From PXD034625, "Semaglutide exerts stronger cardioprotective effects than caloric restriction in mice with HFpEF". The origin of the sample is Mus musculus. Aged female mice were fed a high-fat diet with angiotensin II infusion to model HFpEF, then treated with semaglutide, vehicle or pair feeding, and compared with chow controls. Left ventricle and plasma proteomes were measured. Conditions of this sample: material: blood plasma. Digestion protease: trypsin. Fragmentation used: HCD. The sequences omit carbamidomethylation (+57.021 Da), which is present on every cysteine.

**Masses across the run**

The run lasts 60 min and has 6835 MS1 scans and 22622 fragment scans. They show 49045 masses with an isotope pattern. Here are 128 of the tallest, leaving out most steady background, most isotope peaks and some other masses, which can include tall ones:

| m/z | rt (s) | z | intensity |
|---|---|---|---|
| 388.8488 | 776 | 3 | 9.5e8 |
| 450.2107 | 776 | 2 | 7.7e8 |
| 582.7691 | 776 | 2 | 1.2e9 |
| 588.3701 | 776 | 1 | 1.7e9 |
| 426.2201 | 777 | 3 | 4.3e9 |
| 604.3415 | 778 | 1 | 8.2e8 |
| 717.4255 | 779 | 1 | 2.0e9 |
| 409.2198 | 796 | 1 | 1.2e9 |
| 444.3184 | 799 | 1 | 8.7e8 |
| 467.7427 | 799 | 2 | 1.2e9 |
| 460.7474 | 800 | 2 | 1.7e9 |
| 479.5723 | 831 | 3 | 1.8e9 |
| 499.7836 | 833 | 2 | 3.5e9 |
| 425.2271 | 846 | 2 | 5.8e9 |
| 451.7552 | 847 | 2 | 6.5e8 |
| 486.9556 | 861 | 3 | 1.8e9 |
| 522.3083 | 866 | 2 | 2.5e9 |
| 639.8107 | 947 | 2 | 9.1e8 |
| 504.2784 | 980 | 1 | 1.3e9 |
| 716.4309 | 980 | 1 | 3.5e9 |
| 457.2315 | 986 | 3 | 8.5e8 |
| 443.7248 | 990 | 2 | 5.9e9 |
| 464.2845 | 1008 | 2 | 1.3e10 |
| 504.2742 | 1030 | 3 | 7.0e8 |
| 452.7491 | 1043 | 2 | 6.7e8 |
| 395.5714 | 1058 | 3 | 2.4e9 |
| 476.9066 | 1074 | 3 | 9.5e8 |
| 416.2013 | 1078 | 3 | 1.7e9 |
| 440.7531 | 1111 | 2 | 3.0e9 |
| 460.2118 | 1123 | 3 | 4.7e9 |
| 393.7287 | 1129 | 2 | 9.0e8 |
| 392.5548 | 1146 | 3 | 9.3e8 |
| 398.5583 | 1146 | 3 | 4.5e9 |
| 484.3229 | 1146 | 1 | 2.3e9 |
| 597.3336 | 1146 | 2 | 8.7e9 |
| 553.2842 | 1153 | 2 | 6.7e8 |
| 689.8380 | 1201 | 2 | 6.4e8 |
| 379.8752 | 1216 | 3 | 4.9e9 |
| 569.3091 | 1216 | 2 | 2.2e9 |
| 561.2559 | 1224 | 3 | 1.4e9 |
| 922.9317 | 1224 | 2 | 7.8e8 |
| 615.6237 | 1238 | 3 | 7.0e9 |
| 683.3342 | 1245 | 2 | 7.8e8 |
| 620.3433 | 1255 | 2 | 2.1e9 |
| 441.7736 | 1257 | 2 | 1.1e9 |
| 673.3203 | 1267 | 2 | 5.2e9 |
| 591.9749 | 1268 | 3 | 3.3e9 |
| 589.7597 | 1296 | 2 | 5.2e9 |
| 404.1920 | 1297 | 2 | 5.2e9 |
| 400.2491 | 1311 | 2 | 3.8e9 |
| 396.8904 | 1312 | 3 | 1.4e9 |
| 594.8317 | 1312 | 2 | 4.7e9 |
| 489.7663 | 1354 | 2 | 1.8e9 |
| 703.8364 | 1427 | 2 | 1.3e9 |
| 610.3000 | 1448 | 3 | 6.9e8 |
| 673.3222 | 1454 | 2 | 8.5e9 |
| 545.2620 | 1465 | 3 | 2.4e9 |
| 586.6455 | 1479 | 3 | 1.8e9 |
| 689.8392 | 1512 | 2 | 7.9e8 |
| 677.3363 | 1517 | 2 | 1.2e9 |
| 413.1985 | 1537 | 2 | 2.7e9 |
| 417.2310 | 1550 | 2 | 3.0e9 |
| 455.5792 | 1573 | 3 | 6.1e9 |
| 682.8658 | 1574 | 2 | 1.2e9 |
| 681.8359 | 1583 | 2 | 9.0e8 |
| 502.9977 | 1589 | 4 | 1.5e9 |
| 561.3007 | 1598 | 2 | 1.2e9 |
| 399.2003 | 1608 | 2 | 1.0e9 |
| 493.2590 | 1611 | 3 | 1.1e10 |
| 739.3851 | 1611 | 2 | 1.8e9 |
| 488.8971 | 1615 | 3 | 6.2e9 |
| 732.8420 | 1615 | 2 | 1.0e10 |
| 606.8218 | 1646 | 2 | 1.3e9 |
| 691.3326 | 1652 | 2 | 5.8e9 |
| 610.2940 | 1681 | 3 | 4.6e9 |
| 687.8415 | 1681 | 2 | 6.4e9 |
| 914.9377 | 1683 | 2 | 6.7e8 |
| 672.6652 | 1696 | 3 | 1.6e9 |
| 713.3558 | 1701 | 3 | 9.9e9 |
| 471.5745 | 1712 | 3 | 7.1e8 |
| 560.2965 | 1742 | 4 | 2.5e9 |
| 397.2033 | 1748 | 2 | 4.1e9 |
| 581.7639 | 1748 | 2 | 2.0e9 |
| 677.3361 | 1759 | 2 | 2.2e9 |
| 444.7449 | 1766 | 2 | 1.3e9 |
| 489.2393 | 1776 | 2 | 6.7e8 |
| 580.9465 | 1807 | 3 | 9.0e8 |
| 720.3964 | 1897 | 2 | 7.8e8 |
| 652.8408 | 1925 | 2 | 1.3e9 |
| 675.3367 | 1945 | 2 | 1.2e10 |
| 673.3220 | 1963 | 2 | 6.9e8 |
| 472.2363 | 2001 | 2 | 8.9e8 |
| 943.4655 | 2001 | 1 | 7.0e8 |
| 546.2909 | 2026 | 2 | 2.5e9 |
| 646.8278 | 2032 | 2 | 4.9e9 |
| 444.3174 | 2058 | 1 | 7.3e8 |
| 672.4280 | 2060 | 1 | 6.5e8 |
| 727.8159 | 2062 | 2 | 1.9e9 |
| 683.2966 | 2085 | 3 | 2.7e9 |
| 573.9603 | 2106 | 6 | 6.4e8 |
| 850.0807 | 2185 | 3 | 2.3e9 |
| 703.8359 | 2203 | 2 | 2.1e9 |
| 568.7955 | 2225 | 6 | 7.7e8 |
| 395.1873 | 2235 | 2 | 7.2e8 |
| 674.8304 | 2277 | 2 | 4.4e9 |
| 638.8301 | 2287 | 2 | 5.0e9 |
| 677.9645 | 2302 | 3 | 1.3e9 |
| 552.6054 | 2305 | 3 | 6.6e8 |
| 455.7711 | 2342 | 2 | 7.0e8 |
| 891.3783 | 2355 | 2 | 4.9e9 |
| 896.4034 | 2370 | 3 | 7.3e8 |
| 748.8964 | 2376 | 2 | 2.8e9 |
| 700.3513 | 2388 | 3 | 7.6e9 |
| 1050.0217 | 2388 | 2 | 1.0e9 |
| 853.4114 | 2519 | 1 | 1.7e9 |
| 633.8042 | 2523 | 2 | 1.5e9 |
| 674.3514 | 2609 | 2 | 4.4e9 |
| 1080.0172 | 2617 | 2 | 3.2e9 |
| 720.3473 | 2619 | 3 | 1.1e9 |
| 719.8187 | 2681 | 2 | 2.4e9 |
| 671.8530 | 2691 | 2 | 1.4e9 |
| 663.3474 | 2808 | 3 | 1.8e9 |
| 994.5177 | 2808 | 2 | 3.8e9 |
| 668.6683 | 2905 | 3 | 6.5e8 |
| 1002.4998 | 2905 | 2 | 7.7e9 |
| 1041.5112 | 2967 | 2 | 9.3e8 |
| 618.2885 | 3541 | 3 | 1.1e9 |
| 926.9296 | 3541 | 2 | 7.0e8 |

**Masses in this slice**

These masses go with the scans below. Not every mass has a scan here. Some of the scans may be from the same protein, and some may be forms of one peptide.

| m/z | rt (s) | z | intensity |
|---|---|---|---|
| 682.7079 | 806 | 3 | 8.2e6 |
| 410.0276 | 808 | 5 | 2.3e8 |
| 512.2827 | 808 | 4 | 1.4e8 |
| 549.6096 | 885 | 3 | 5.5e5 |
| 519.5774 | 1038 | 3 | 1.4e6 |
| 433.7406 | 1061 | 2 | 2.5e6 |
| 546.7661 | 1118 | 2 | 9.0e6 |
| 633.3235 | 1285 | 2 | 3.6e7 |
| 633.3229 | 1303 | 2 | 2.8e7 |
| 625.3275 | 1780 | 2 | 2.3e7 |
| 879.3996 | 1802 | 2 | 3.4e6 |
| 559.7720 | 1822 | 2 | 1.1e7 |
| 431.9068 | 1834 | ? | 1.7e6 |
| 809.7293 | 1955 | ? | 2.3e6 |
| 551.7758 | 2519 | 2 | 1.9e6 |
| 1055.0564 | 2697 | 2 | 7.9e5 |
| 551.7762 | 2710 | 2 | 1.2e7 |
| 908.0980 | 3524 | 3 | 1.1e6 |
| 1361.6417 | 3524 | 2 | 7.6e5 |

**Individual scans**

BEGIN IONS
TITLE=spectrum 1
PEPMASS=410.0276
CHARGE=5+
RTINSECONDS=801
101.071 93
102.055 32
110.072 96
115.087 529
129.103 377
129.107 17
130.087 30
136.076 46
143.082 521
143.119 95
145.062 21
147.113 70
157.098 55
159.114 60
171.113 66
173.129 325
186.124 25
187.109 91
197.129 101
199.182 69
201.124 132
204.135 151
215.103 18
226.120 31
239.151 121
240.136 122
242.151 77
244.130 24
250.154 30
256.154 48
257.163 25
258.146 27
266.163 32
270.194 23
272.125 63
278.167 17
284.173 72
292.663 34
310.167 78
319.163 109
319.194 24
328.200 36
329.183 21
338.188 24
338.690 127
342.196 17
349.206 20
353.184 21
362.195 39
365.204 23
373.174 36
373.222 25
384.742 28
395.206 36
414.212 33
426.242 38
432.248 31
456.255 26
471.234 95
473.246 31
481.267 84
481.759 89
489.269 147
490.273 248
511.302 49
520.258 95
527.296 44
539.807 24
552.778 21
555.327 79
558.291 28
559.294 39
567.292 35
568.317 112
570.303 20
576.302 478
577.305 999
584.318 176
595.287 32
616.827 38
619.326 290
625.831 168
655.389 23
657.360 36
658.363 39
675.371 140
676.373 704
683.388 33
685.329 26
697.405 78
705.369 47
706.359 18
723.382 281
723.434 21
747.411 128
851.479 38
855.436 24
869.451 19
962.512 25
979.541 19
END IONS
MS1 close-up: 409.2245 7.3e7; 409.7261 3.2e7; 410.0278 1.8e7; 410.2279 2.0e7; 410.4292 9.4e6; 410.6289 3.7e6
Peaks accounted for: y1 at 147.11, y2 at 284.17, y4 at 511.30, y4^2 at 256.15, y6 at 723.38, y6^2 at 362.20, y7 at 851.48, y7^2 at 426.24, y8 at 979.54, y8^2 at 490.27, y9^2 at 539.81, y10^2 at 568.32, y11^2 at 625.83, y12^2 at 675.37, b6 at 697.41, b6^2 at 349.21, b8^2 at 456.26, y1-18 at 129.10, y1-17 at 130.09, y2-18 at 266.16, y3-17 at 395.21, y6-18 at 705.37, y6-17 at 706.36, y8-17 at 962.51, y8-18^2 at 481.27, y8-17^2 at 481.76, y11-18^2 at 616.83, a2 at 199.18, internal-GVD at 272.13, internal-RQE at 414.21, internal-RQEG at 471.23, internal-LRQE at 527.30, imm Q at 101.07, imm E at 102.06, imm H at 110.07
First choice: LLRQEGVDGVQKPDVQHK, 0.99
Source protein: Alpha-1B-glycoprotein (A1bg, Q19LI2)

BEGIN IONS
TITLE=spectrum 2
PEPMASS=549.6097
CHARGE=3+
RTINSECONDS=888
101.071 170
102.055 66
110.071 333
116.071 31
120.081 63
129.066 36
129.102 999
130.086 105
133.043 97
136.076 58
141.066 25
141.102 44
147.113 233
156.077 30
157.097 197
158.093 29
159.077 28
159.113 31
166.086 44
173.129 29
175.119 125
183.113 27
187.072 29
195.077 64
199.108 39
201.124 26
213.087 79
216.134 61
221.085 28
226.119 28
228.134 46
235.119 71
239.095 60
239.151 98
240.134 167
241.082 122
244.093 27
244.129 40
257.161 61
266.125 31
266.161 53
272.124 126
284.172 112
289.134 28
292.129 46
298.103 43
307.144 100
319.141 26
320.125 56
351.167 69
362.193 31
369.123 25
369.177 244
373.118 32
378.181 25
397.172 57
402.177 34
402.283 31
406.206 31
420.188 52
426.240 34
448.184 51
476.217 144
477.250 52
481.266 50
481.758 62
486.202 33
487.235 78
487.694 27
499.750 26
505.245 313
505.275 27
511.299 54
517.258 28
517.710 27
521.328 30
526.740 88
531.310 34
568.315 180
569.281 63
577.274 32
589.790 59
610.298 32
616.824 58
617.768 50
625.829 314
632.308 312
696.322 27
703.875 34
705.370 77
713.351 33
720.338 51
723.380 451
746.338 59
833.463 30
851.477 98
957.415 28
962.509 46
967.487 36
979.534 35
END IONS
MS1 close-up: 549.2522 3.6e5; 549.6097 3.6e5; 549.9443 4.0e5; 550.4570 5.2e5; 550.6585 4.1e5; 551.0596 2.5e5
Compared with scan 1, the neutral mass is about 399.29 Da lighter. Recurring here: scan 1's y4, y6, y6^2, y7, y7^2, y8, y10^2 and y11^2. Shifted by that mass: scan 1's b6 to 298.10 (b3 here).
Peaks accounted for: y1 at 147.11, y2 at 284.17, y4 at 511.30, y6 at 723.38, y6^2 at 362.19, y7 at 851.48, y7^2 at 426.24, y8 at 979.53, y10^2 at 568.32, y11^2 at 625.83, y13^2 at 703.88, b2 at 241.08, b3 at 298.10, b4 at 397.17, y1-18 at 129.10, y1-17 at 130.09, y2-18 at 266.16, y6-18 at 705.37, y7-18 at 833.46, y8-17 at 962.51, y8-18^2 at 481.27, y8-17^2 at 481.76, y11-18^2 at 616.82, a2 at 213.09, a4 at 369.18, internal-GVD at 272.12, internal-PDVQH at 577.27, imm Q at 101.07, imm E at 102.06, imm H at 110.07
First choice: [Gln->pyro-Glu]-QEGVDGVQKPDVQHK, 0.99
Source protein: Alpha-1B-glycoprotein (A1bg, Q19LI2)

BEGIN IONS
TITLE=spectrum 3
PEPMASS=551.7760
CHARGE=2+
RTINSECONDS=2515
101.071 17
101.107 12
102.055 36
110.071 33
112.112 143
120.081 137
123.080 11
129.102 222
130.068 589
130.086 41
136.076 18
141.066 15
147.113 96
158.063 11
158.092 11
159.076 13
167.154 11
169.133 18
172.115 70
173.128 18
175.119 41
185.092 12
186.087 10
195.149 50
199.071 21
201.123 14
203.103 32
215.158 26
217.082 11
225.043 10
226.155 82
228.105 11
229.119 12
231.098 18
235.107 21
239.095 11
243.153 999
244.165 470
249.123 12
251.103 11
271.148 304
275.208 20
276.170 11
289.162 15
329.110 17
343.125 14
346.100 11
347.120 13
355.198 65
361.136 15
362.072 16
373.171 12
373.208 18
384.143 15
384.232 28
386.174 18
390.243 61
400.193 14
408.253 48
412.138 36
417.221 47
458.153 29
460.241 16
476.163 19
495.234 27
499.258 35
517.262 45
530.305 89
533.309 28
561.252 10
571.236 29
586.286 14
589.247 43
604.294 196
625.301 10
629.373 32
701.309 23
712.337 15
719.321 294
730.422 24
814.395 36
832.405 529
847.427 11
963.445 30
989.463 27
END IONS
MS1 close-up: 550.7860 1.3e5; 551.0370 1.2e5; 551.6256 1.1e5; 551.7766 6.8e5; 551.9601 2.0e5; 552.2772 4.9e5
Peaks accounted for: y1 at 147.11, y2 at 244.17, y3 at 373.21, y4 at 460.24, y5 at 517.26, y6 at 604.29, y7 at 719.32, y8 at 832.41, y9 at 963.45, b2 at 271.15, b3 at 384.23, b4 at 499.26, b5 at 586.29, y1-18 at 129.10, y1-17 at 130.09, y2-18 at 226.16, y3-18 at 355.20, y7-18 at 701.31, y8-18 at 814.40, b6-18 at 625.30, b7-18 at 712.34, a1 at 112.11, a2 at 243.15, internal-SE-18 at 199.07, internal-LD-28 at 201.12, internal-SE at 217.08, internal-LD at 229.12, internal-DSGS at 347.12, internal-SGSE at 361.14, internal-LDSG at 373.17, imm K at 101.11, imm E at 102.06
First choice: [Delta:H(2)C(2)]-LMLDSGSEPK, 0.80; alternatively another sequence or form, 0.20
Source protein: Alpha-1B-glycoprotein (A1bg, Q19LI2), if the peptide is right

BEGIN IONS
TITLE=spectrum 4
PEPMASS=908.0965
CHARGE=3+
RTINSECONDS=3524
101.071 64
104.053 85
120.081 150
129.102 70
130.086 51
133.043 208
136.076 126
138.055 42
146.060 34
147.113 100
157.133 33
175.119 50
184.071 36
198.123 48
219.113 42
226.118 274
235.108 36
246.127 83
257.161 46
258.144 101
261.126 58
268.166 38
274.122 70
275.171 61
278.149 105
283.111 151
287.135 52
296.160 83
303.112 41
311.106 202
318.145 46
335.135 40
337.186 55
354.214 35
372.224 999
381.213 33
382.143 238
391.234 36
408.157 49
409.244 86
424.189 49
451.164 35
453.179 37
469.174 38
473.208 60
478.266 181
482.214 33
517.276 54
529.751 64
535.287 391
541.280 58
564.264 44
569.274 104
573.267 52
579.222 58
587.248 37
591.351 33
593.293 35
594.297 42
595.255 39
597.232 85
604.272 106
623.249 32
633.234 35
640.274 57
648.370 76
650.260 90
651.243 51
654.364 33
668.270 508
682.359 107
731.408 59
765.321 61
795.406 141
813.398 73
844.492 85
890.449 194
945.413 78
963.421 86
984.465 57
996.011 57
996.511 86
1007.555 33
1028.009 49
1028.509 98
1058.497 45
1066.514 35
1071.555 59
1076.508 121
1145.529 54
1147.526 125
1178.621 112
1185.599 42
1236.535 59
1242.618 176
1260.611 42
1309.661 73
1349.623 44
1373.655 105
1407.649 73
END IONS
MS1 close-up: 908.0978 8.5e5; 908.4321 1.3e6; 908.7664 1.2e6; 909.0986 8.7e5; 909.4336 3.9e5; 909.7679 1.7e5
Peaks accounted for: y1 at 147.11, y2 at 275.17, y3 at 372.22, y4 at 535.29, y5 at 648.37, y6 at 795.41, y8 at 1071.56, y9 at 1185.60, y10 at 1242.62, y11 at 1373.66, y17^2 at 1028.01, b2 at 311.11, b3 at 382.14, b4 at 469.17, b5 at 597.23, b6 at 668.27, b7 at 765.32, b9 at 963.42, b10 at 1076.51, b11 at 1236.54, b12 at 1349.62, y1-18 at 129.10, y1-17 at 130.09, y2-18 at 257.16, y2-17 at 258.14, y3-18 at 354.21, y4-18 at 517.28, y6-64 at 731.41, y7-64 at 844.49, y8-64 at 1007.56, y10-64 at 1178.62, y11-64 at 1309.66, y17-64^2 at 996.01, b3-64 at 318.15, b4-18 at 451.16, b5-18 at 579.22, b6-64 at 604.27, b6-18 at 650.26, b6-17 at 651.24, b9-18 at 945.41, b10-18 at 1058.50, a2 at 283.11, a6 at 640.27, internal-PQ-28 at 198.12, internal-PQ at 226.12, internal-YA at 235.11, internal-LC-28 at 246.13, internal-LM[Oxidation] at 261.13, internal-LC at 274.12, internal-PPT-18 at 278.15, internal-ASQ at 287.14, internal-PPT at 296.16, internal-MGN at 303.11, internal-GNY at 335.14, internal-PPTL at 409.24, internal-YLM[Oxidation] at 424.19, internal-PPTLC at 569.27, internal-PPTLCL at 682.36, imm Q at 101.07, imm M at 104.05, imm C(cam) at 133.04, imm Y at 136.08, y17-64^2+i at 996.51, y17^2+i at 1028.51
First choice: M[Oxidation]YASQAPPTLCLMGNYLM[Oxidation]IYPQK, 0.99
Source protein: Alpha-1B-glycoprotein (A1bg, Q19LI2)

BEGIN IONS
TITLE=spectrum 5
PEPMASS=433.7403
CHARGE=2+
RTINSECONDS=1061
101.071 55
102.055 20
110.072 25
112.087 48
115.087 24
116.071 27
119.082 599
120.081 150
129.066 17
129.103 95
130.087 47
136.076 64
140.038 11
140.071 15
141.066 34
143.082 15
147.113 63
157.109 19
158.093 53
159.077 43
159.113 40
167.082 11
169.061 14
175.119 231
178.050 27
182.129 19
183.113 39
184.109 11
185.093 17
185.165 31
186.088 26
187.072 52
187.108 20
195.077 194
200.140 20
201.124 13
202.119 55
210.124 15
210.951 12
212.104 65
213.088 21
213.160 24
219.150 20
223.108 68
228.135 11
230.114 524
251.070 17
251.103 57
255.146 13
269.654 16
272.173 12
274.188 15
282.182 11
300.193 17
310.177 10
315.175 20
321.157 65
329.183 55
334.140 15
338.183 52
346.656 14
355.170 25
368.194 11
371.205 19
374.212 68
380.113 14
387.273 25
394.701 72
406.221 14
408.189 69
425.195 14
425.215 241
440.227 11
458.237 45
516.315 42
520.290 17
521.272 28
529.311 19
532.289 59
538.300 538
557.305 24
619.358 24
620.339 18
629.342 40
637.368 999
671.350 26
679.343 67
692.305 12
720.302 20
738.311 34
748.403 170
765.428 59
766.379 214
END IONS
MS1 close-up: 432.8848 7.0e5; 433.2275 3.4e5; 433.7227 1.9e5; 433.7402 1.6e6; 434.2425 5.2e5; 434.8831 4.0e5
Peaks accounted for: y1 at 175.12, y2 at 338.18, y3 at 425.22, y4 at 538.30, y4^2 at 269.65, y5 at 637.37, y6 at 765.43, b2 at 230.11, b3 at 329.18, y1-18 at 157.11, y1-17 at 158.09, y2-17 at 321.16, y3-17 at 408.19, y4-18 at 520.29, y4-17 at 521.27, y5-18 at 619.36, y5-17 at 620.34, y6-17 at 748.40, y6-18^2 at 374.21, b2-18 at 212.10, b2-17 at 213.09, a2 at 202.12, internal-LS-18 at 183.11, internal-VL-28 at 185.17, internal-QV-28 at 200.14, internal-LS at 201.12, internal-VL at 213.16, internal-SY-28 at 223.11, internal-QV at 228.14, internal-SY at 251.10, internal-VLS-18 at 282.18, internal-VLS at 300.19, imm Q at 101.07, imm R-17 at 112.09, imm Y at 136.08
First choice: TQVLSYR, 0.99
Source protein: Alpha-1B-glycoprotein (A1bg, Q19LI2)

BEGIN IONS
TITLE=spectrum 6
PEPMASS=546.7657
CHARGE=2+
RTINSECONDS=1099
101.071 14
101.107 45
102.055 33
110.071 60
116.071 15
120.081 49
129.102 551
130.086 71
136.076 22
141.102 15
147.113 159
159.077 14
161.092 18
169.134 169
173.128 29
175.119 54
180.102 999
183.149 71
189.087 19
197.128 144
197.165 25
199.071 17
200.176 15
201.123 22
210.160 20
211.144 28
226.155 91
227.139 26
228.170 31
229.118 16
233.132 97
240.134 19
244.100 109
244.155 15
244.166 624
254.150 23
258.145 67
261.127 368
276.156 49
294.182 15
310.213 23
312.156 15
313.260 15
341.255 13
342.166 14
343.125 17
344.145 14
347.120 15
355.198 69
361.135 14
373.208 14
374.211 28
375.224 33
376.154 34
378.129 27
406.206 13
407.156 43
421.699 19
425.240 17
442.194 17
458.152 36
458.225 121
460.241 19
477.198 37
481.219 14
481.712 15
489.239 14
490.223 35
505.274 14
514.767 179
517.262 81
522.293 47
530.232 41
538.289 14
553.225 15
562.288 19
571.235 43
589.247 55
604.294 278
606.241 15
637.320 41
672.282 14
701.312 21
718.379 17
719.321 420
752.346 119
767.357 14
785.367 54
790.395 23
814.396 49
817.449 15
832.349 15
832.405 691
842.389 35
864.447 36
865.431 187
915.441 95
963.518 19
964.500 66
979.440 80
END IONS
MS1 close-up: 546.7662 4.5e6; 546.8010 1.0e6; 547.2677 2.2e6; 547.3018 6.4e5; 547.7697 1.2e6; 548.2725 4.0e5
Peaks accounted for: y1 at 147.11, y2 at 244.17, y3 at 373.21, y4 at 460.24, y5 at 517.26, y6 at 604.29, y7 at 719.32, y8 at 832.41, y9 at 979.44, y9^2 at 490.22, b2 at 261.13, b3 at 374.21, b4 at 489.24, y1-18 at 129.10, y1-17 at 130.09, y2-18 at 226.16, y2-17 at 227.14, y3-18 at 355.20, y7-18 at 701.31, y8-18 at 814.40, y9-64 at 915.44, y9-64^2 at 458.23, y9-18^2 at 481.22, y9-17^2 at 481.71, b2-64 at 197.13, b3-64 at 310.21, b4-64 at 425.24, b8-64 at 785.37, a2 at 233.13, precursor-64^2 at 514.77, internal-LD-28 at 201.12, internal-LD at 229.12, internal-DSGS at 347.12, internal-SGSE at 361.14, internal-M[Oxidation]LD at 376.15, imm K at 101.11, imm E at 102.06
First choice: LM[Oxidation]LDSGSEPK, 0.99
Source protein: Alpha-1B-glycoprotein (A1bg, Q19LI2)

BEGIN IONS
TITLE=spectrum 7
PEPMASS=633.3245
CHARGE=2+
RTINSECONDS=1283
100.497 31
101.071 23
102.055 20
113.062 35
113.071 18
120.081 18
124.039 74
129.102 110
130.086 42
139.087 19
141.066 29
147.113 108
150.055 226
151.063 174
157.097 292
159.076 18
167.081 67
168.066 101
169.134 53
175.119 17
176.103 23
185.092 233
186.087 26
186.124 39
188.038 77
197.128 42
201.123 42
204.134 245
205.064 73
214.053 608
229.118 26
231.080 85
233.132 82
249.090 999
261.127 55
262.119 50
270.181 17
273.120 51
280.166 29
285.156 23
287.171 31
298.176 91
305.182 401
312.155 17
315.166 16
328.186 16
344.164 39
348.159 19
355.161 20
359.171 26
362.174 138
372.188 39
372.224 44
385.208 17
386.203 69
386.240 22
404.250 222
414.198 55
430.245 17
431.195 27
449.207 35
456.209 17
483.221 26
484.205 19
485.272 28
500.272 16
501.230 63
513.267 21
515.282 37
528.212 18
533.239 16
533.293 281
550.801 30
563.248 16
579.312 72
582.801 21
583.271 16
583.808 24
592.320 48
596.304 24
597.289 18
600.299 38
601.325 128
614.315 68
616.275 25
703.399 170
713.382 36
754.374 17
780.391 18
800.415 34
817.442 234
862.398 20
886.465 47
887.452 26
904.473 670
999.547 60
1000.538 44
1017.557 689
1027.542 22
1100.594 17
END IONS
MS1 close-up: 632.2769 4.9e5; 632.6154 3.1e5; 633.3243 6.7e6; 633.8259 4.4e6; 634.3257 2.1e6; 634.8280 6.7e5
Peaks accounted for: y1 at 147.11, y2 at 204.13, y3 at 305.18, y4 at 404.25, y5 at 533.29, y7 at 703.40, y8 at 817.44, y9 at 904.47, y10 at 1017.56, y11^2 at 582.80, b2 at 249.09, b3 at 362.17, b4 at 449.21, b5 at 563.25, b8 at 862.40, y1-18 at 129.10, y1-17 at 130.09, y2-18 at 186.12, y3-18 at 287.17, y4-18 at 386.24, y5-18 at 515.28, y8-17 at 800.42, y9-18 at 886.47, y9-17 at 887.45, y10-18 at 999.55, y10-17 at 1000.54, y10-18^2 at 500.27, y11-64 at 1100.59, y11-64^2 at 550.80, b2-64 at 185.09, b2-18 at 231.08, b3-64 at 298.18, b3-18 at 344.16, b4-64 at 385.21, b4-18 at 431.20, b6-18 at 616.28, precursor-64^2 at 601.33, internal-TG-18 at 141.07, internal-TG at 159.08, internal-NA at 186.09, internal-LS at 201.12, internal-VE at 229.12, internal-M[Oxidation]L-28 at 233.13, internal-M[Oxidation]L at 261.13, internal-SNA at 273.12, internal-NAV at 285.16, internal-LSN at 315.17, internal-VEV at 328.19, internal-M[Oxidation]LS at 348.16, internal-SNAV at 372.19, internal-LSNA at 386.20, internal-NAVE at 414.20, imm E at 102.06
First choice: TM[Oxidation]LSNAVEVTGK, 0.99
Source protein: Alpha-1B-glycoprotein (A1bg, Q19LI2)

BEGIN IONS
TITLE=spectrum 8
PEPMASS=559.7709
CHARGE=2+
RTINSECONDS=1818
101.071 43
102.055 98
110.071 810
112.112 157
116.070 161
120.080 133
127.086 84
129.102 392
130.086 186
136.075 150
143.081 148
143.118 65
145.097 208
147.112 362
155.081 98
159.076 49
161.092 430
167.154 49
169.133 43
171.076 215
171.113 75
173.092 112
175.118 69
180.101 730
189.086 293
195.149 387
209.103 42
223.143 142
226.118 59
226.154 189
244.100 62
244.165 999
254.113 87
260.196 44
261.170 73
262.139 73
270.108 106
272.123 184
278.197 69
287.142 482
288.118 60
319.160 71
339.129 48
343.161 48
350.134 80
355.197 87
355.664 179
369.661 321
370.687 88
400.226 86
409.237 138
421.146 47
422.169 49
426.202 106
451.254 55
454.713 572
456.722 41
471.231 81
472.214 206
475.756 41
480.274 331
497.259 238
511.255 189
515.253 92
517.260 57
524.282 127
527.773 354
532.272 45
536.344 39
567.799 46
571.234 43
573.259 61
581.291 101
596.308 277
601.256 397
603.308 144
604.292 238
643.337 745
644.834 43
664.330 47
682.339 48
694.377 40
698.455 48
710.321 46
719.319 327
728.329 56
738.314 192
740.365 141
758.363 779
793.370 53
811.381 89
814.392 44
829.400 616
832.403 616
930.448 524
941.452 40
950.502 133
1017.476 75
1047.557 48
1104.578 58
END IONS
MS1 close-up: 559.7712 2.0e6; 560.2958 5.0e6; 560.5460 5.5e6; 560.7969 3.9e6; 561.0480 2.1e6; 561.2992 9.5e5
Against scan 6, this peptide measures about 26.01 Da heavier. Recurring here: scan 6's y1, y2, y5, y6, y7 and y8. Shifted by that mass: that scan's b2 to 287.14, b3 to 400.23, b4 to 515.25.
Peaks accounted for: y1 at 147.11, y2 at 244.17, y5 at 517.26, y6 at 604.29, y7 at 719.32, y8 at 832.40, b2 at 287.14, b3 at 400.23, b4 at 515.25, y1-18 at 129.10, y1-17 at 130.09, y2-18 at 226.15, y3-18 at 355.20, y8-18 at 814.39, b7-18 at 728.33, imm E at 102.06
First choice: [Acetyl]-LMLDSGSEPK, 0.99
Source protein: Alpha-1B-glycoprotein (A1bg, Q19LI2)
Further peaks fit a co-eluting peptide: RAEDEHLGILGPPIHANVGDK/4 at m/z 560.29, with y2 at 262.14, y3 at 319.16, b4 at 472.21, y5 at 532.27, b5 at 601.26, y6 at 603.31, b6 at 738.31, y7 at 740.37, y9 at 950.50, y10 at 1047.56, y11 at 1104.58

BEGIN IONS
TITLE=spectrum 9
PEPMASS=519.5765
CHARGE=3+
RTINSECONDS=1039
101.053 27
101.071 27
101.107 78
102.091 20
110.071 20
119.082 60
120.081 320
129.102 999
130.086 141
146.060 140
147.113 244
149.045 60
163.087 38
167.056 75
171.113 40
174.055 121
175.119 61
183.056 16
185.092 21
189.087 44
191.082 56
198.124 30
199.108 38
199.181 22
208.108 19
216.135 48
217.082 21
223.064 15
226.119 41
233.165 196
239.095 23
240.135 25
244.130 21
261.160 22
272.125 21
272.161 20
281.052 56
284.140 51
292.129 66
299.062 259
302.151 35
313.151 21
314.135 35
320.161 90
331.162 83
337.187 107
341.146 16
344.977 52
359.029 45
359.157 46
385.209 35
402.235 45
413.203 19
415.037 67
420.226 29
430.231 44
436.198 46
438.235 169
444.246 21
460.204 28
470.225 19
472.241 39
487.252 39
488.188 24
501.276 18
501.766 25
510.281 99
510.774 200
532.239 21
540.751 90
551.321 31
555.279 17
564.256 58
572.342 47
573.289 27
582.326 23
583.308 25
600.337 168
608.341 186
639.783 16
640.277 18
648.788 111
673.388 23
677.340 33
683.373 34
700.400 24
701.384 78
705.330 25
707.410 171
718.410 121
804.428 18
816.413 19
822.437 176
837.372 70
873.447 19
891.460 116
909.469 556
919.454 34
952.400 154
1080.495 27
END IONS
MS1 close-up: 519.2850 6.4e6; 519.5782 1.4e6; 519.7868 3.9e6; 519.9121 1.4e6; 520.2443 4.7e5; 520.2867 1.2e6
Peaks accounted for: y1 at 175.12, y3 at 436.20, y4 at 564.26, y5 at 677.34, y6 at 837.37, y7 at 952.40, y8 at 1080.50, y8^2 at 540.75, y10^2 at 648.79, y11^2 at 705.33, b2 at 261.16, y8-17^2 at 532.24, y10-18^2 at 639.78, y10-17^2 at 640.28, a2 at 233.17, imm Q at 101.07, imm K at 101.11, imm F at 120.08
First choice: FISEKDCLQTCR, 0.98
Source protein: Protein AMBP (Ambp, Q07456)

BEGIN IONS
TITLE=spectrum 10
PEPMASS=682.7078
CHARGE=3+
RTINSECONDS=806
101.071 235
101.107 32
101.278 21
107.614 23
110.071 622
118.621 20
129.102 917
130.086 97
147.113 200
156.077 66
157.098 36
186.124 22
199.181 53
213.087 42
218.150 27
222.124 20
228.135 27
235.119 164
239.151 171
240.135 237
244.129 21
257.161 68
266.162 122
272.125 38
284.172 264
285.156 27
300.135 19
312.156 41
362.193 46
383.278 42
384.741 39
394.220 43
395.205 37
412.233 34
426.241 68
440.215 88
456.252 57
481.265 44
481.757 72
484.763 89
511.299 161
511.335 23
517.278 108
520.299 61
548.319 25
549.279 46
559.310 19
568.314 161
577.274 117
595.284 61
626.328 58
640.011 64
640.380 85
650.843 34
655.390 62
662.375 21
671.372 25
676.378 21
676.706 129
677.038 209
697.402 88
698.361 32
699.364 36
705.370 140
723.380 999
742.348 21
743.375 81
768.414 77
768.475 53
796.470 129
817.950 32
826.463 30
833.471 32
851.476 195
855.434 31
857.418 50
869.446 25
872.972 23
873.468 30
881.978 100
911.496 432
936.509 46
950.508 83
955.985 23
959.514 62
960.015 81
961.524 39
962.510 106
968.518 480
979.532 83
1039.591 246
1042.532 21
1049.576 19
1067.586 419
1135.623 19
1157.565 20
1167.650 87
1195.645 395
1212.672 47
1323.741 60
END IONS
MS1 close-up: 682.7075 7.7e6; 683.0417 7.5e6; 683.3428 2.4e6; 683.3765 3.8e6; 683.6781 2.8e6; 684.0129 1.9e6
The same neutral mass as scan 1, in a different charge state and at about the same time. The peaks in common include that scan's y2, y4, y6, y6^2, y7, y7^2, y8 and y10^2.
Peaks accounted for: y1 at 147.11, y2 at 284.17, y3 at 412.23, y4 at 511.30, y5 at 626.33, y6 at 723.38, y6^2 at 362.19, y7 at 851.48, y7^2 at 426.24, y8 at 979.53, y10 at 1135.62, y10^2 at 568.31, b3 at 383.28, b4 at 511.34, b5 at 640.38, b6 at 697.40, b7 at 796.47, b8 at 911.50, b8^2 at 456.25, b9 at 968.52, b9^2 at 484.76, b10 at 1067.59, b11 at 1195.65, b12 at 1323.74, b12^2 at 662.38, b14^2 at 768.41, b15^2 at 817.95, b16^2 at 881.98, b17^2 at 950.51, y1-18 at 129.10, y1-17 at 130.09, y2-18 at 266.16, y3-18 at 394.22, y3-17 at 395.21, y6-18 at 705.37, y7-18 at 833.47, y8-18 at 961.52, y8-17 at 962.51, y8-18^2 at 481.27, y8-17^2 at 481.76, y10-18^2 at 559.31, b10-18 at 1049.58, b16-18^2 at 872.97, b16-17^2 at 873.47, a2 at 199.18, a7 at 768.48, a10 at 1039.59, a11 at 1167.65, precursor-18^3 at 676.71, precursor-17^3 at 677.04, internal-GV at 157.10, internal-PD at 213.09, internal-VQ at 228.14, internal-QK at 257.16, internal-GVD at 272.13, internal-GVQ at 285.16, internal-PDV at 312.16, internal-PDVQ at 440.22, internal-PDVQH at 577.27, imm Q at 101.07, imm K at 101.11, imm H at 110.07
First choice: LLRQEGVDGVQKPDVQHK, 0.99
Source protein: Alpha-1B-glycoprotein (A1bg, Q19LI2)

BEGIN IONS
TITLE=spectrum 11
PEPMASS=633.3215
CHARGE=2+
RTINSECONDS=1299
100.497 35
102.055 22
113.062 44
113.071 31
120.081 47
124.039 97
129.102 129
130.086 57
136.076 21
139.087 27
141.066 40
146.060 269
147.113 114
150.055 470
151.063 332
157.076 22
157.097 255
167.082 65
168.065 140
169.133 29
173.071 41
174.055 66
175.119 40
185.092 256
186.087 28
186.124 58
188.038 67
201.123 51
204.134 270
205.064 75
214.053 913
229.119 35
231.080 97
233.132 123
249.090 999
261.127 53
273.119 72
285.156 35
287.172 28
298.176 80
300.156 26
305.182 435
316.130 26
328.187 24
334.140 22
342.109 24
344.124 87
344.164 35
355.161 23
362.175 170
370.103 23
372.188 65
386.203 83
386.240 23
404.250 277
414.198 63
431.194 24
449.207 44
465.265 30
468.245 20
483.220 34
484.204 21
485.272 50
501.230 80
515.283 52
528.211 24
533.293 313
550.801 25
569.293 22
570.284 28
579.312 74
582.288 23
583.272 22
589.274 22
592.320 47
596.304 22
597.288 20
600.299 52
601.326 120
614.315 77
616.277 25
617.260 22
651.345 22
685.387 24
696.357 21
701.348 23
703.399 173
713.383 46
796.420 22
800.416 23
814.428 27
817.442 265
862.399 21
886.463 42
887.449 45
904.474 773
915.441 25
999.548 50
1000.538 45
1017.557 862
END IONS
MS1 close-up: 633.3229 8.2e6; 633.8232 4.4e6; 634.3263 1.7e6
The same precursor as scan 7 and at about the same time. Recurring here: scan 7's y2, y3, y4, y5, y7, y8, y9 and y10.
Peaks accounted for: y1 at 147.11, y2 at 204.13, y3 at 305.18, y4 at 404.25, y5 at 533.29, y7 at 703.40, y8 at 817.44, y9 at 904.47, y10 at 1017.56, b2 at 249.09, b3 at 362.18, b4 at 449.21, b8 at 862.40, y1-18 at 129.10, y1-17 at 130.09, y2-18 at 186.12, y3-18 at 287.17, y4-18 at 386.24, y5-18 at 515.28, y7-18 at 685.39, y8-17 at 800.42, y9-18 at 886.46, y9-17 at 887.45, y10-18 at 999.55, y10-17 at 1000.54, b2-64 at 185.09, b2-18 at 231.08, b3-64 at 298.18, b3-18 at 344.16, b4-18 at 431.19, b6-64 at 570.28, b6-18 at 616.28, b6-17 at 617.26, precursor-64^2 at 601.33, internal-NA at 186.09, internal-LS at 201.12, internal-VE at 229.12, internal-M[Oxidation]L-28 at 233.13, internal-M[Oxidation]L at 261.13, internal-SNA at 273.12, internal-NAV at 285.16, internal-AVE at 300.16, internal-VEV at 328.19, internal-SNAV at 372.19, internal-LSNA at 386.20, internal-NAVE at 414.20, imm E at 102.06
First choice: TM[Oxidation]LSNAVEVTGK, 0.99
Source protein: Alpha-1B-glycoprotein (A1bg, Q19LI2)

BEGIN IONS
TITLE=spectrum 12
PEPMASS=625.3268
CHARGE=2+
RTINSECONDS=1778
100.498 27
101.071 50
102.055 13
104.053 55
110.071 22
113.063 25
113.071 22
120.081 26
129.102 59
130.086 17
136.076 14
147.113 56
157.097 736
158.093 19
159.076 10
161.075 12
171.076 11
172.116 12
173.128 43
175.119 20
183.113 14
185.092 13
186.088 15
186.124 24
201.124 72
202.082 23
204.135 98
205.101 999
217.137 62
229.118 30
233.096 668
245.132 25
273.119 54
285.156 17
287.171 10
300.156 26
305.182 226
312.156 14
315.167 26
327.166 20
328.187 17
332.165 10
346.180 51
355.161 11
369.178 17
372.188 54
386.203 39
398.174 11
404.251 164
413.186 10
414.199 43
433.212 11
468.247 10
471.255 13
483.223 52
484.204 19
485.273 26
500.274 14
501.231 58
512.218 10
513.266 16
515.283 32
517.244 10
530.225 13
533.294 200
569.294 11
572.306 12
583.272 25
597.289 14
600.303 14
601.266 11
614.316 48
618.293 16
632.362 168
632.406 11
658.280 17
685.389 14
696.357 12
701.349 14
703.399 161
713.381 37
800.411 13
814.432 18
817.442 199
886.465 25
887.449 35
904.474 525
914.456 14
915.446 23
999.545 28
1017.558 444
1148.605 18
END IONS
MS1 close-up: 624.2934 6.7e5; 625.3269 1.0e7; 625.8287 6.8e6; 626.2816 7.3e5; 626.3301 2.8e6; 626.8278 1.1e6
Compared with scan 11, this peptide measures about 15.99 Da lighter. Recurring here: that scan's y2, y3, y4, y5, y7, y8, y9 and y10. Moved by the same mass: that scan's b2 to 233.10, b3 to 346.18, b4 to 433.21.
Peaks accounted for: y1 at 147.11, y2 at 204.14, y3 at 305.18, y4 at 404.25, y5 at 533.29, y6 at 632.36, y7 at 703.40, y8 at 817.44, y9 at 904.47, y10 at 1017.56, y11 at 1148.61, b2 at 233.10, b3 at 346.18, b4 at 433.21, b6 at 618.29, y1-18 at 129.10, y1-17 at 130.09, y2-18 at 186.12, y3-18 at 287.17, y5-18 at 515.28, y7-18 at 685.39, y8-17 at 800.41, y9-18 at 886.47, y9-17 at 887.45, y10-18 at 999.55, y10-18^2 at 500.27, b5-17 at 530.23, b6-17 at 601.27, a2 at 205.10, internal-NA-28 at 158.09, internal-TG at 159.08, internal-LS-28 at 173.13, internal-LS-18 at 183.11, internal-NA at 186.09, internal-LS at 201.12, internal-SN at 202.08, internal-ML-28 at 217.14, internal-VE at 229.12, internal-ML at 245.13, internal-SNA at 273.12, internal-NAV at 285.16, internal-AVE at 300.16, internal-LSN at 315.17, internal-VEV at 328.19, internal-MLS at 332.17, internal-SNAV at 372.19, internal-LSNA at 386.20, internal-NAVE at 414.20, imm E at 102.06, imm M at 104.05
First choice: TMLSNAVEVTGK, 0.99
Source protein: Alpha-1B-glycoprotein (A1bg, Q19LI2)

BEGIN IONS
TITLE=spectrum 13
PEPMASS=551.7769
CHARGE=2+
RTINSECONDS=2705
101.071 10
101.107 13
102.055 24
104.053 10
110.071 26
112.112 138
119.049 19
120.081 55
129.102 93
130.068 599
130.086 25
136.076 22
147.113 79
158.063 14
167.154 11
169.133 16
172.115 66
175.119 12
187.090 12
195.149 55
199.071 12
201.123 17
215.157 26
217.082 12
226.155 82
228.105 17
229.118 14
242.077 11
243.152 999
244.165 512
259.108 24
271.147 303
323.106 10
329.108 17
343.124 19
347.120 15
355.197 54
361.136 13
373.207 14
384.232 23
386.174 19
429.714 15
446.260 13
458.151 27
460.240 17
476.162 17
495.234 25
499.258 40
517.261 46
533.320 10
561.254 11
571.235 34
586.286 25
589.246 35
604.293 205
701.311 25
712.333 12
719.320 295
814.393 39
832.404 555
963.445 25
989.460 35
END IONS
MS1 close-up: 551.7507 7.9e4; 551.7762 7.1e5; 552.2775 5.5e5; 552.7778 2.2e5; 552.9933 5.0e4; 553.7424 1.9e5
Compared with scan 6, the neutral mass is about 10.02 Da heavier. Shared peaks include that scan's y1, y2, y3, y4, y5, y6, y7 and y8. Shifted by that mass: that scan's b2 to 271.15, b3 to 384.23, b4 to 499.26.
Peaks accounted for: y1 at 147.11, y2 at 244.17, y3 at 373.21, y4 at 460.24, y5 at 517.26, y6 at 604.29, y7 at 719.32, y8 at 832.40, y9 at 963.45, b2 at 271.15, b3 at 384.23, b4 at 499.26, b5 at 586.29, y1-18 at 129.10, y1-17 at 130.09, y2-18 at 226.16, y3-18 at 355.20, y7-18 at 701.31, y8-18 at 814.39, b7-18 at 712.33, a1 at 112.11, a2 at 243.15, internal-SE-18 at 199.07, internal-LD-28 at 201.12, internal-SE at 217.08, internal-LD at 229.12, internal-DSGS at 347.12, internal-SGSE at 361.14, imm K at 101.11, imm E at 102.06, imm M at 104.05
First choice: [Delta:H(2)C(2)]-LMLDSGSEPK, 0.75; alternatively another sequence or form, 0.25
Source protein: Alpha-1B-glycoprotein (A1bg, Q19LI2), if the peptide is right

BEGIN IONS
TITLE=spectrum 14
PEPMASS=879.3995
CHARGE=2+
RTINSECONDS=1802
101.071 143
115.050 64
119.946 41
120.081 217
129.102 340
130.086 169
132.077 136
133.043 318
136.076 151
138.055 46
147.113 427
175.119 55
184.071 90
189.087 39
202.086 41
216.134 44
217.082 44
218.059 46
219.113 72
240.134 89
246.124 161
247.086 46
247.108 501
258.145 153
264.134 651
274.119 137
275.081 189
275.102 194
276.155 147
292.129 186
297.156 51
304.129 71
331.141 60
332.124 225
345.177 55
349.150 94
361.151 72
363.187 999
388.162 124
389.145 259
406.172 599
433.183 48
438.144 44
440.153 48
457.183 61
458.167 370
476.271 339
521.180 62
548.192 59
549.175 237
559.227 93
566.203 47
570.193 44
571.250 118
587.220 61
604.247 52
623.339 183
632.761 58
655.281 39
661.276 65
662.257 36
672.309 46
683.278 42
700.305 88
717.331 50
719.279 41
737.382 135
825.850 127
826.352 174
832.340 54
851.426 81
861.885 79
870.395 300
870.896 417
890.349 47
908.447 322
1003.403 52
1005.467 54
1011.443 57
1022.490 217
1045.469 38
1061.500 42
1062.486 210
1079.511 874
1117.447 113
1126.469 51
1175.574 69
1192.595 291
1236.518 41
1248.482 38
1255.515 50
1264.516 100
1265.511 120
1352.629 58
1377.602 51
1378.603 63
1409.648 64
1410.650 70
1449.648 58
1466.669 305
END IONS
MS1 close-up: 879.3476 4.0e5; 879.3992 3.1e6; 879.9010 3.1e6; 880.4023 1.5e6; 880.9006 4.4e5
Peaks accounted for: y1 at 147.11, y2 at 276.16, y3 at 363.19, y4 at 476.27, y5 at 623.34, y6 at 737.38, y7 at 851.43, y8 at 908.45, y9 at 1022.49, y10 at 1079.51, y11 at 1192.60, y12 at 1352.63, y13 at 1409.65, y14 at 1466.67, b2 at 292.13, b3 at 349.15, b4 at 406.17, b5 at 566.20, y1-18 at 129.10, y1-17 at 130.09, y2-18 at 258.15, y3-18 at 345.18, y9-17 at 1005.47, y10-18 at 1061.50, y10-17 at 1062.49, y11-17 at 1175.57, y14-17 at 1449.65, b2-18 at 274.12, b2-17 at 275.10, b3-18 at 331.14, b3-17 at 332.12, b4-18 at 388.16, b4-17 at 389.15, b5-18 at 548.19, b5-17 at 549.18, b6-18 at 661.28, b6-17 at 662.26, b7-17 at 719.28, b8-18 at 832.34, b9-17 at 890.35, b10-18 at 1003.40, b11-18 at 1117.45, b12-18 at 1264.52, b12-17 at 1265.51, b13-18 at 1377.60, a1 at 101.07, a2 at 264.13, precursor-18^2 at 870.40, internal-GG at 115.05, internal-SE-28 at 189.09, internal-SE at 217.08, internal-GC at 218.06, internal-GGC at 275.08, internal-GNNF at 433.18, internal-YGGC at 438.14, imm F at 120.08, imm C(cam) at 133.04, imm Y at 136.08, precursor-18^2+i at 870.90, b13-18+i at 1378.60, y13+i at 1410.65
First choice: QYGGCLGNGNNFISEK, 0.99
Source protein: Protein AMBP (Ambp, Q07456)

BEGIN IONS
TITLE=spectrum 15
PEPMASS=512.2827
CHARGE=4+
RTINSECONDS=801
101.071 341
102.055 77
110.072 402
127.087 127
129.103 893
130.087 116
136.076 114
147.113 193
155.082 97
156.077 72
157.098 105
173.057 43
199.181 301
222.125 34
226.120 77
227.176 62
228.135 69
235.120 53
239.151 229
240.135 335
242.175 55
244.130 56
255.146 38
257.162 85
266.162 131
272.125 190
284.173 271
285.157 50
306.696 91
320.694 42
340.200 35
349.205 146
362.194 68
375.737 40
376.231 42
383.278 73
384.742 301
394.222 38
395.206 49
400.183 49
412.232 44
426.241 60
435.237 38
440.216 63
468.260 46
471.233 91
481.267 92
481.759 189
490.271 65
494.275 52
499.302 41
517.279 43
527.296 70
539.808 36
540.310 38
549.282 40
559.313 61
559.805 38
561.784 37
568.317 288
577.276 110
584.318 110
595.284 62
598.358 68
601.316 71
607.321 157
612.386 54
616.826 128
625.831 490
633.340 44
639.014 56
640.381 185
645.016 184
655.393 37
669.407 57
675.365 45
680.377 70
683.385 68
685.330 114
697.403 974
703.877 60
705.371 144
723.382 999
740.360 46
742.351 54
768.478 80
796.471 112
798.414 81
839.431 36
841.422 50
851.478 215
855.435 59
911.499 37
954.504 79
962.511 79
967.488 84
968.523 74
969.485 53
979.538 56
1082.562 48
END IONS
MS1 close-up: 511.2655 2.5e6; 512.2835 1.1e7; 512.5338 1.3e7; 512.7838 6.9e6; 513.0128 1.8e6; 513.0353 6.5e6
The same neutral mass as scan 1, at another charge and at about the same time. Recurring here: scan 1's y7, y7^2, y8, y8^2, y9^2, y10^2, y11^2 and y12^2.
Peaks accounted for: y1 at 147.11, y2 at 284.17, y3 at 412.23, y6 at 723.38, y6^2 at 362.19, y7 at 851.48, y7^2 at 426.24, y8 at 979.54, y8^2 at 490.27, y9^2 at 539.81, y10^2 at 568.32, y11^2 at 625.83, y12^2 at 675.37, y13^2 at 703.88, y16^3 at 607.32, y17^3 at 645.02, b2 at 227.18, b3 at 383.28, b5 at 640.38, b5^2 at 320.69, b6 at 697.40, b6^2 at 349.21, b7 at 796.47, b8 at 911.50, b9 at 968.52, y1-18 at 129.10, y1-17 at 130.09, y2-18 at 266.16, y3-18 at 394.22, y3-17 at 395.21, y4-17 at 494.28, y6-18 at 705.37, y8-17 at 962.51, y8-18^2 at 481.27, y8-17^2 at 481.76, y10-18^2 at 559.31, y10-17^2 at 559.81, y11-18^2 at 616.83, b6-17 at 680.38, b6-18^2 at 340.20, a2 at 199.18, a5 at 612.39, a6 at 669.41, a7 at 768.48, internal-GV at 157.10, internal-DG at 173.06, internal-VQ at 228.14, internal-QK at 257.16, internal-GVD at 272.13, internal-GVQ at 285.16, internal-DGVQ at 400.18, internal-PDVQ at 440.22, internal-RQEG at 471.23, internal-LRQE at 527.30, internal-PDVQH at 577.28, imm Q at 101.07, imm E at 102.06, imm H at 110.07, y9^2+i at 540.31
First choice: LLRQEGVDGVQKPDVQHK, 0.99
Source protein: Alpha-1B-glycoprotein (A1bg, Q19LI2)

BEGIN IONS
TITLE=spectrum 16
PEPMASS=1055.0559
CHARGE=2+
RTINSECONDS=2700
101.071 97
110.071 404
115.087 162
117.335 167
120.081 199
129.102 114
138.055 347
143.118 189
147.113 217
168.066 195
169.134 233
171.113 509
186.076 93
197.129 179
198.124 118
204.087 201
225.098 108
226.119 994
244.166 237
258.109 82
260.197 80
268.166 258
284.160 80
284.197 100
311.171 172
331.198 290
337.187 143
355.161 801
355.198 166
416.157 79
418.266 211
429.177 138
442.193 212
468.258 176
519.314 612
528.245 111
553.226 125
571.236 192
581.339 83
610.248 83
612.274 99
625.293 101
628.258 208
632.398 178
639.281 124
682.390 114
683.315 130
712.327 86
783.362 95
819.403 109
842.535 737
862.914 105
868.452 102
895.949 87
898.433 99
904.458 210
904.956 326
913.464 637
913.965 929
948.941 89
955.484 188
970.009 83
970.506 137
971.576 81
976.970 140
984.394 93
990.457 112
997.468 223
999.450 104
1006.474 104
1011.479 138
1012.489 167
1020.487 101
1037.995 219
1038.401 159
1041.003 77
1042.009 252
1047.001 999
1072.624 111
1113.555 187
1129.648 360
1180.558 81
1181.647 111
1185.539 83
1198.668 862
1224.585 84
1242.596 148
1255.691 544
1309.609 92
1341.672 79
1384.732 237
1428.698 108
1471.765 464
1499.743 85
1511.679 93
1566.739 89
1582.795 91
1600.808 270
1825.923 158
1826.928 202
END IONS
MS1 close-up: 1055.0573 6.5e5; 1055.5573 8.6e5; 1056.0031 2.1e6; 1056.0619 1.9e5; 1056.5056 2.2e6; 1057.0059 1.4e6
Peaks accounted for: y1 at 147.11, y2 at 260.20, y4 at 418.27, y5 at 519.31, y6 at 632.40, y8 at 842.54, y9 at 971.58, y10 at 1072.62, y11 at 1129.65, y12 at 1198.67, y13 at 1255.69, y14 at 1384.73, y15 at 1471.77, y16 at 1600.81, y18 at 1825.92, y18^2 at 913.46, y19^2 at 970.01, b2 at 171.11, b3 at 284.20, y1-18 at 129.10, y12-17 at 1181.65, y16-18 at 1582.80, y18-18^2 at 904.46, y18-17^2 at 904.96, a2 at 143.12, internal-PQE at 355.16, internal-PQES at 442.19, internal-PQESE at 571.24, internal-PQESEG at 628.26, imm Q at 101.07, y18^2+i at 913.97, y19^2+i at 970.51, y18+i at 1826.93
First choice: AVLPQESEGS[Dehydrated]GTEPLITGTLK, 0.90
Source protein: Protein AMBP (Ambp, Q07456)

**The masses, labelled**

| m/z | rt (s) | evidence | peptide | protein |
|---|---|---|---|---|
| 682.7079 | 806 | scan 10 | LLRQEGVDGVQKPDVQHK | A1bg |
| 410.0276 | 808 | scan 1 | LLRQEGVDGVQKPDVQHK | A1bg |
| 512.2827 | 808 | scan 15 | LLRQEGVDGVQKPDVQHK | A1bg |
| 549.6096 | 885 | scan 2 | [Gln->pyro-Glu]-QEGVDGVQKPDVQHK | A1bg |
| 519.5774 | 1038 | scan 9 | FISEKDCLQTCR | Ambp |
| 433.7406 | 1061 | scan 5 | TQVLSYR | A1bg |
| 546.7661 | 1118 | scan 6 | LM[Oxidation]LDSGSEPK | A1bg |
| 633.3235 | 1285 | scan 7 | TM[Oxidation]LSNAVEVTGK | A1bg |
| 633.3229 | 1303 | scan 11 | TM[Oxidation]LSNAVEVTGK | A1bg |
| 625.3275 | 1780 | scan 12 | TMLSNAVEVTGK | A1bg |
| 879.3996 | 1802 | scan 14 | QYGGCLGNGNNFISEK | Ambp |
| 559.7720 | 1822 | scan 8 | [Acetyl]-LMLDSGSEPK | A1bg |
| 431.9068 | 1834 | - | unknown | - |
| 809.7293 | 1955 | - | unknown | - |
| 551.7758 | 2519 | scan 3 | [Delta:H(2)C(2)]-LMLDSGSEPK (uncertain) | A1bg, if the peptide is right |
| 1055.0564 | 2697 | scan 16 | AVLPQESEGS[Dehydrated]GTEPLITGTLK | Ambp |
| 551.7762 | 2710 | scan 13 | [Delta:H(2)C(2)]-LMLDSGSEPK (uncertain) | A1bg, if the peptide is right |
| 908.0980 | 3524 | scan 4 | M[Oxidation]YASQAPPTLCLMGNYLM[Oxidation]IYPQK | A1bg |
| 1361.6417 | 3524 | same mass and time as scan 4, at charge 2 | M[Oxidation]YASQAPPTLCLMGNYLM[Oxidation]IYPQK | A1bg |

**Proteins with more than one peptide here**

- Scans 1, 2, 4, 5, 6, 7, 8, 10, 11, 12 and 15: 6 peptides of Alpha-1B-glycoprotein (A1bg, Q19LI2). These scans cover residues 21-30, 74-80, 115-126, 163-180 and 216-238 of its 512 residues. Scans 3 and 13 may belong here too.
- Scans 9, 14 and 16: 3 peptides of Protein AMBP (Ambp, Q07456). These scans cover residues 205-225 and 259-281 of its 349 residues.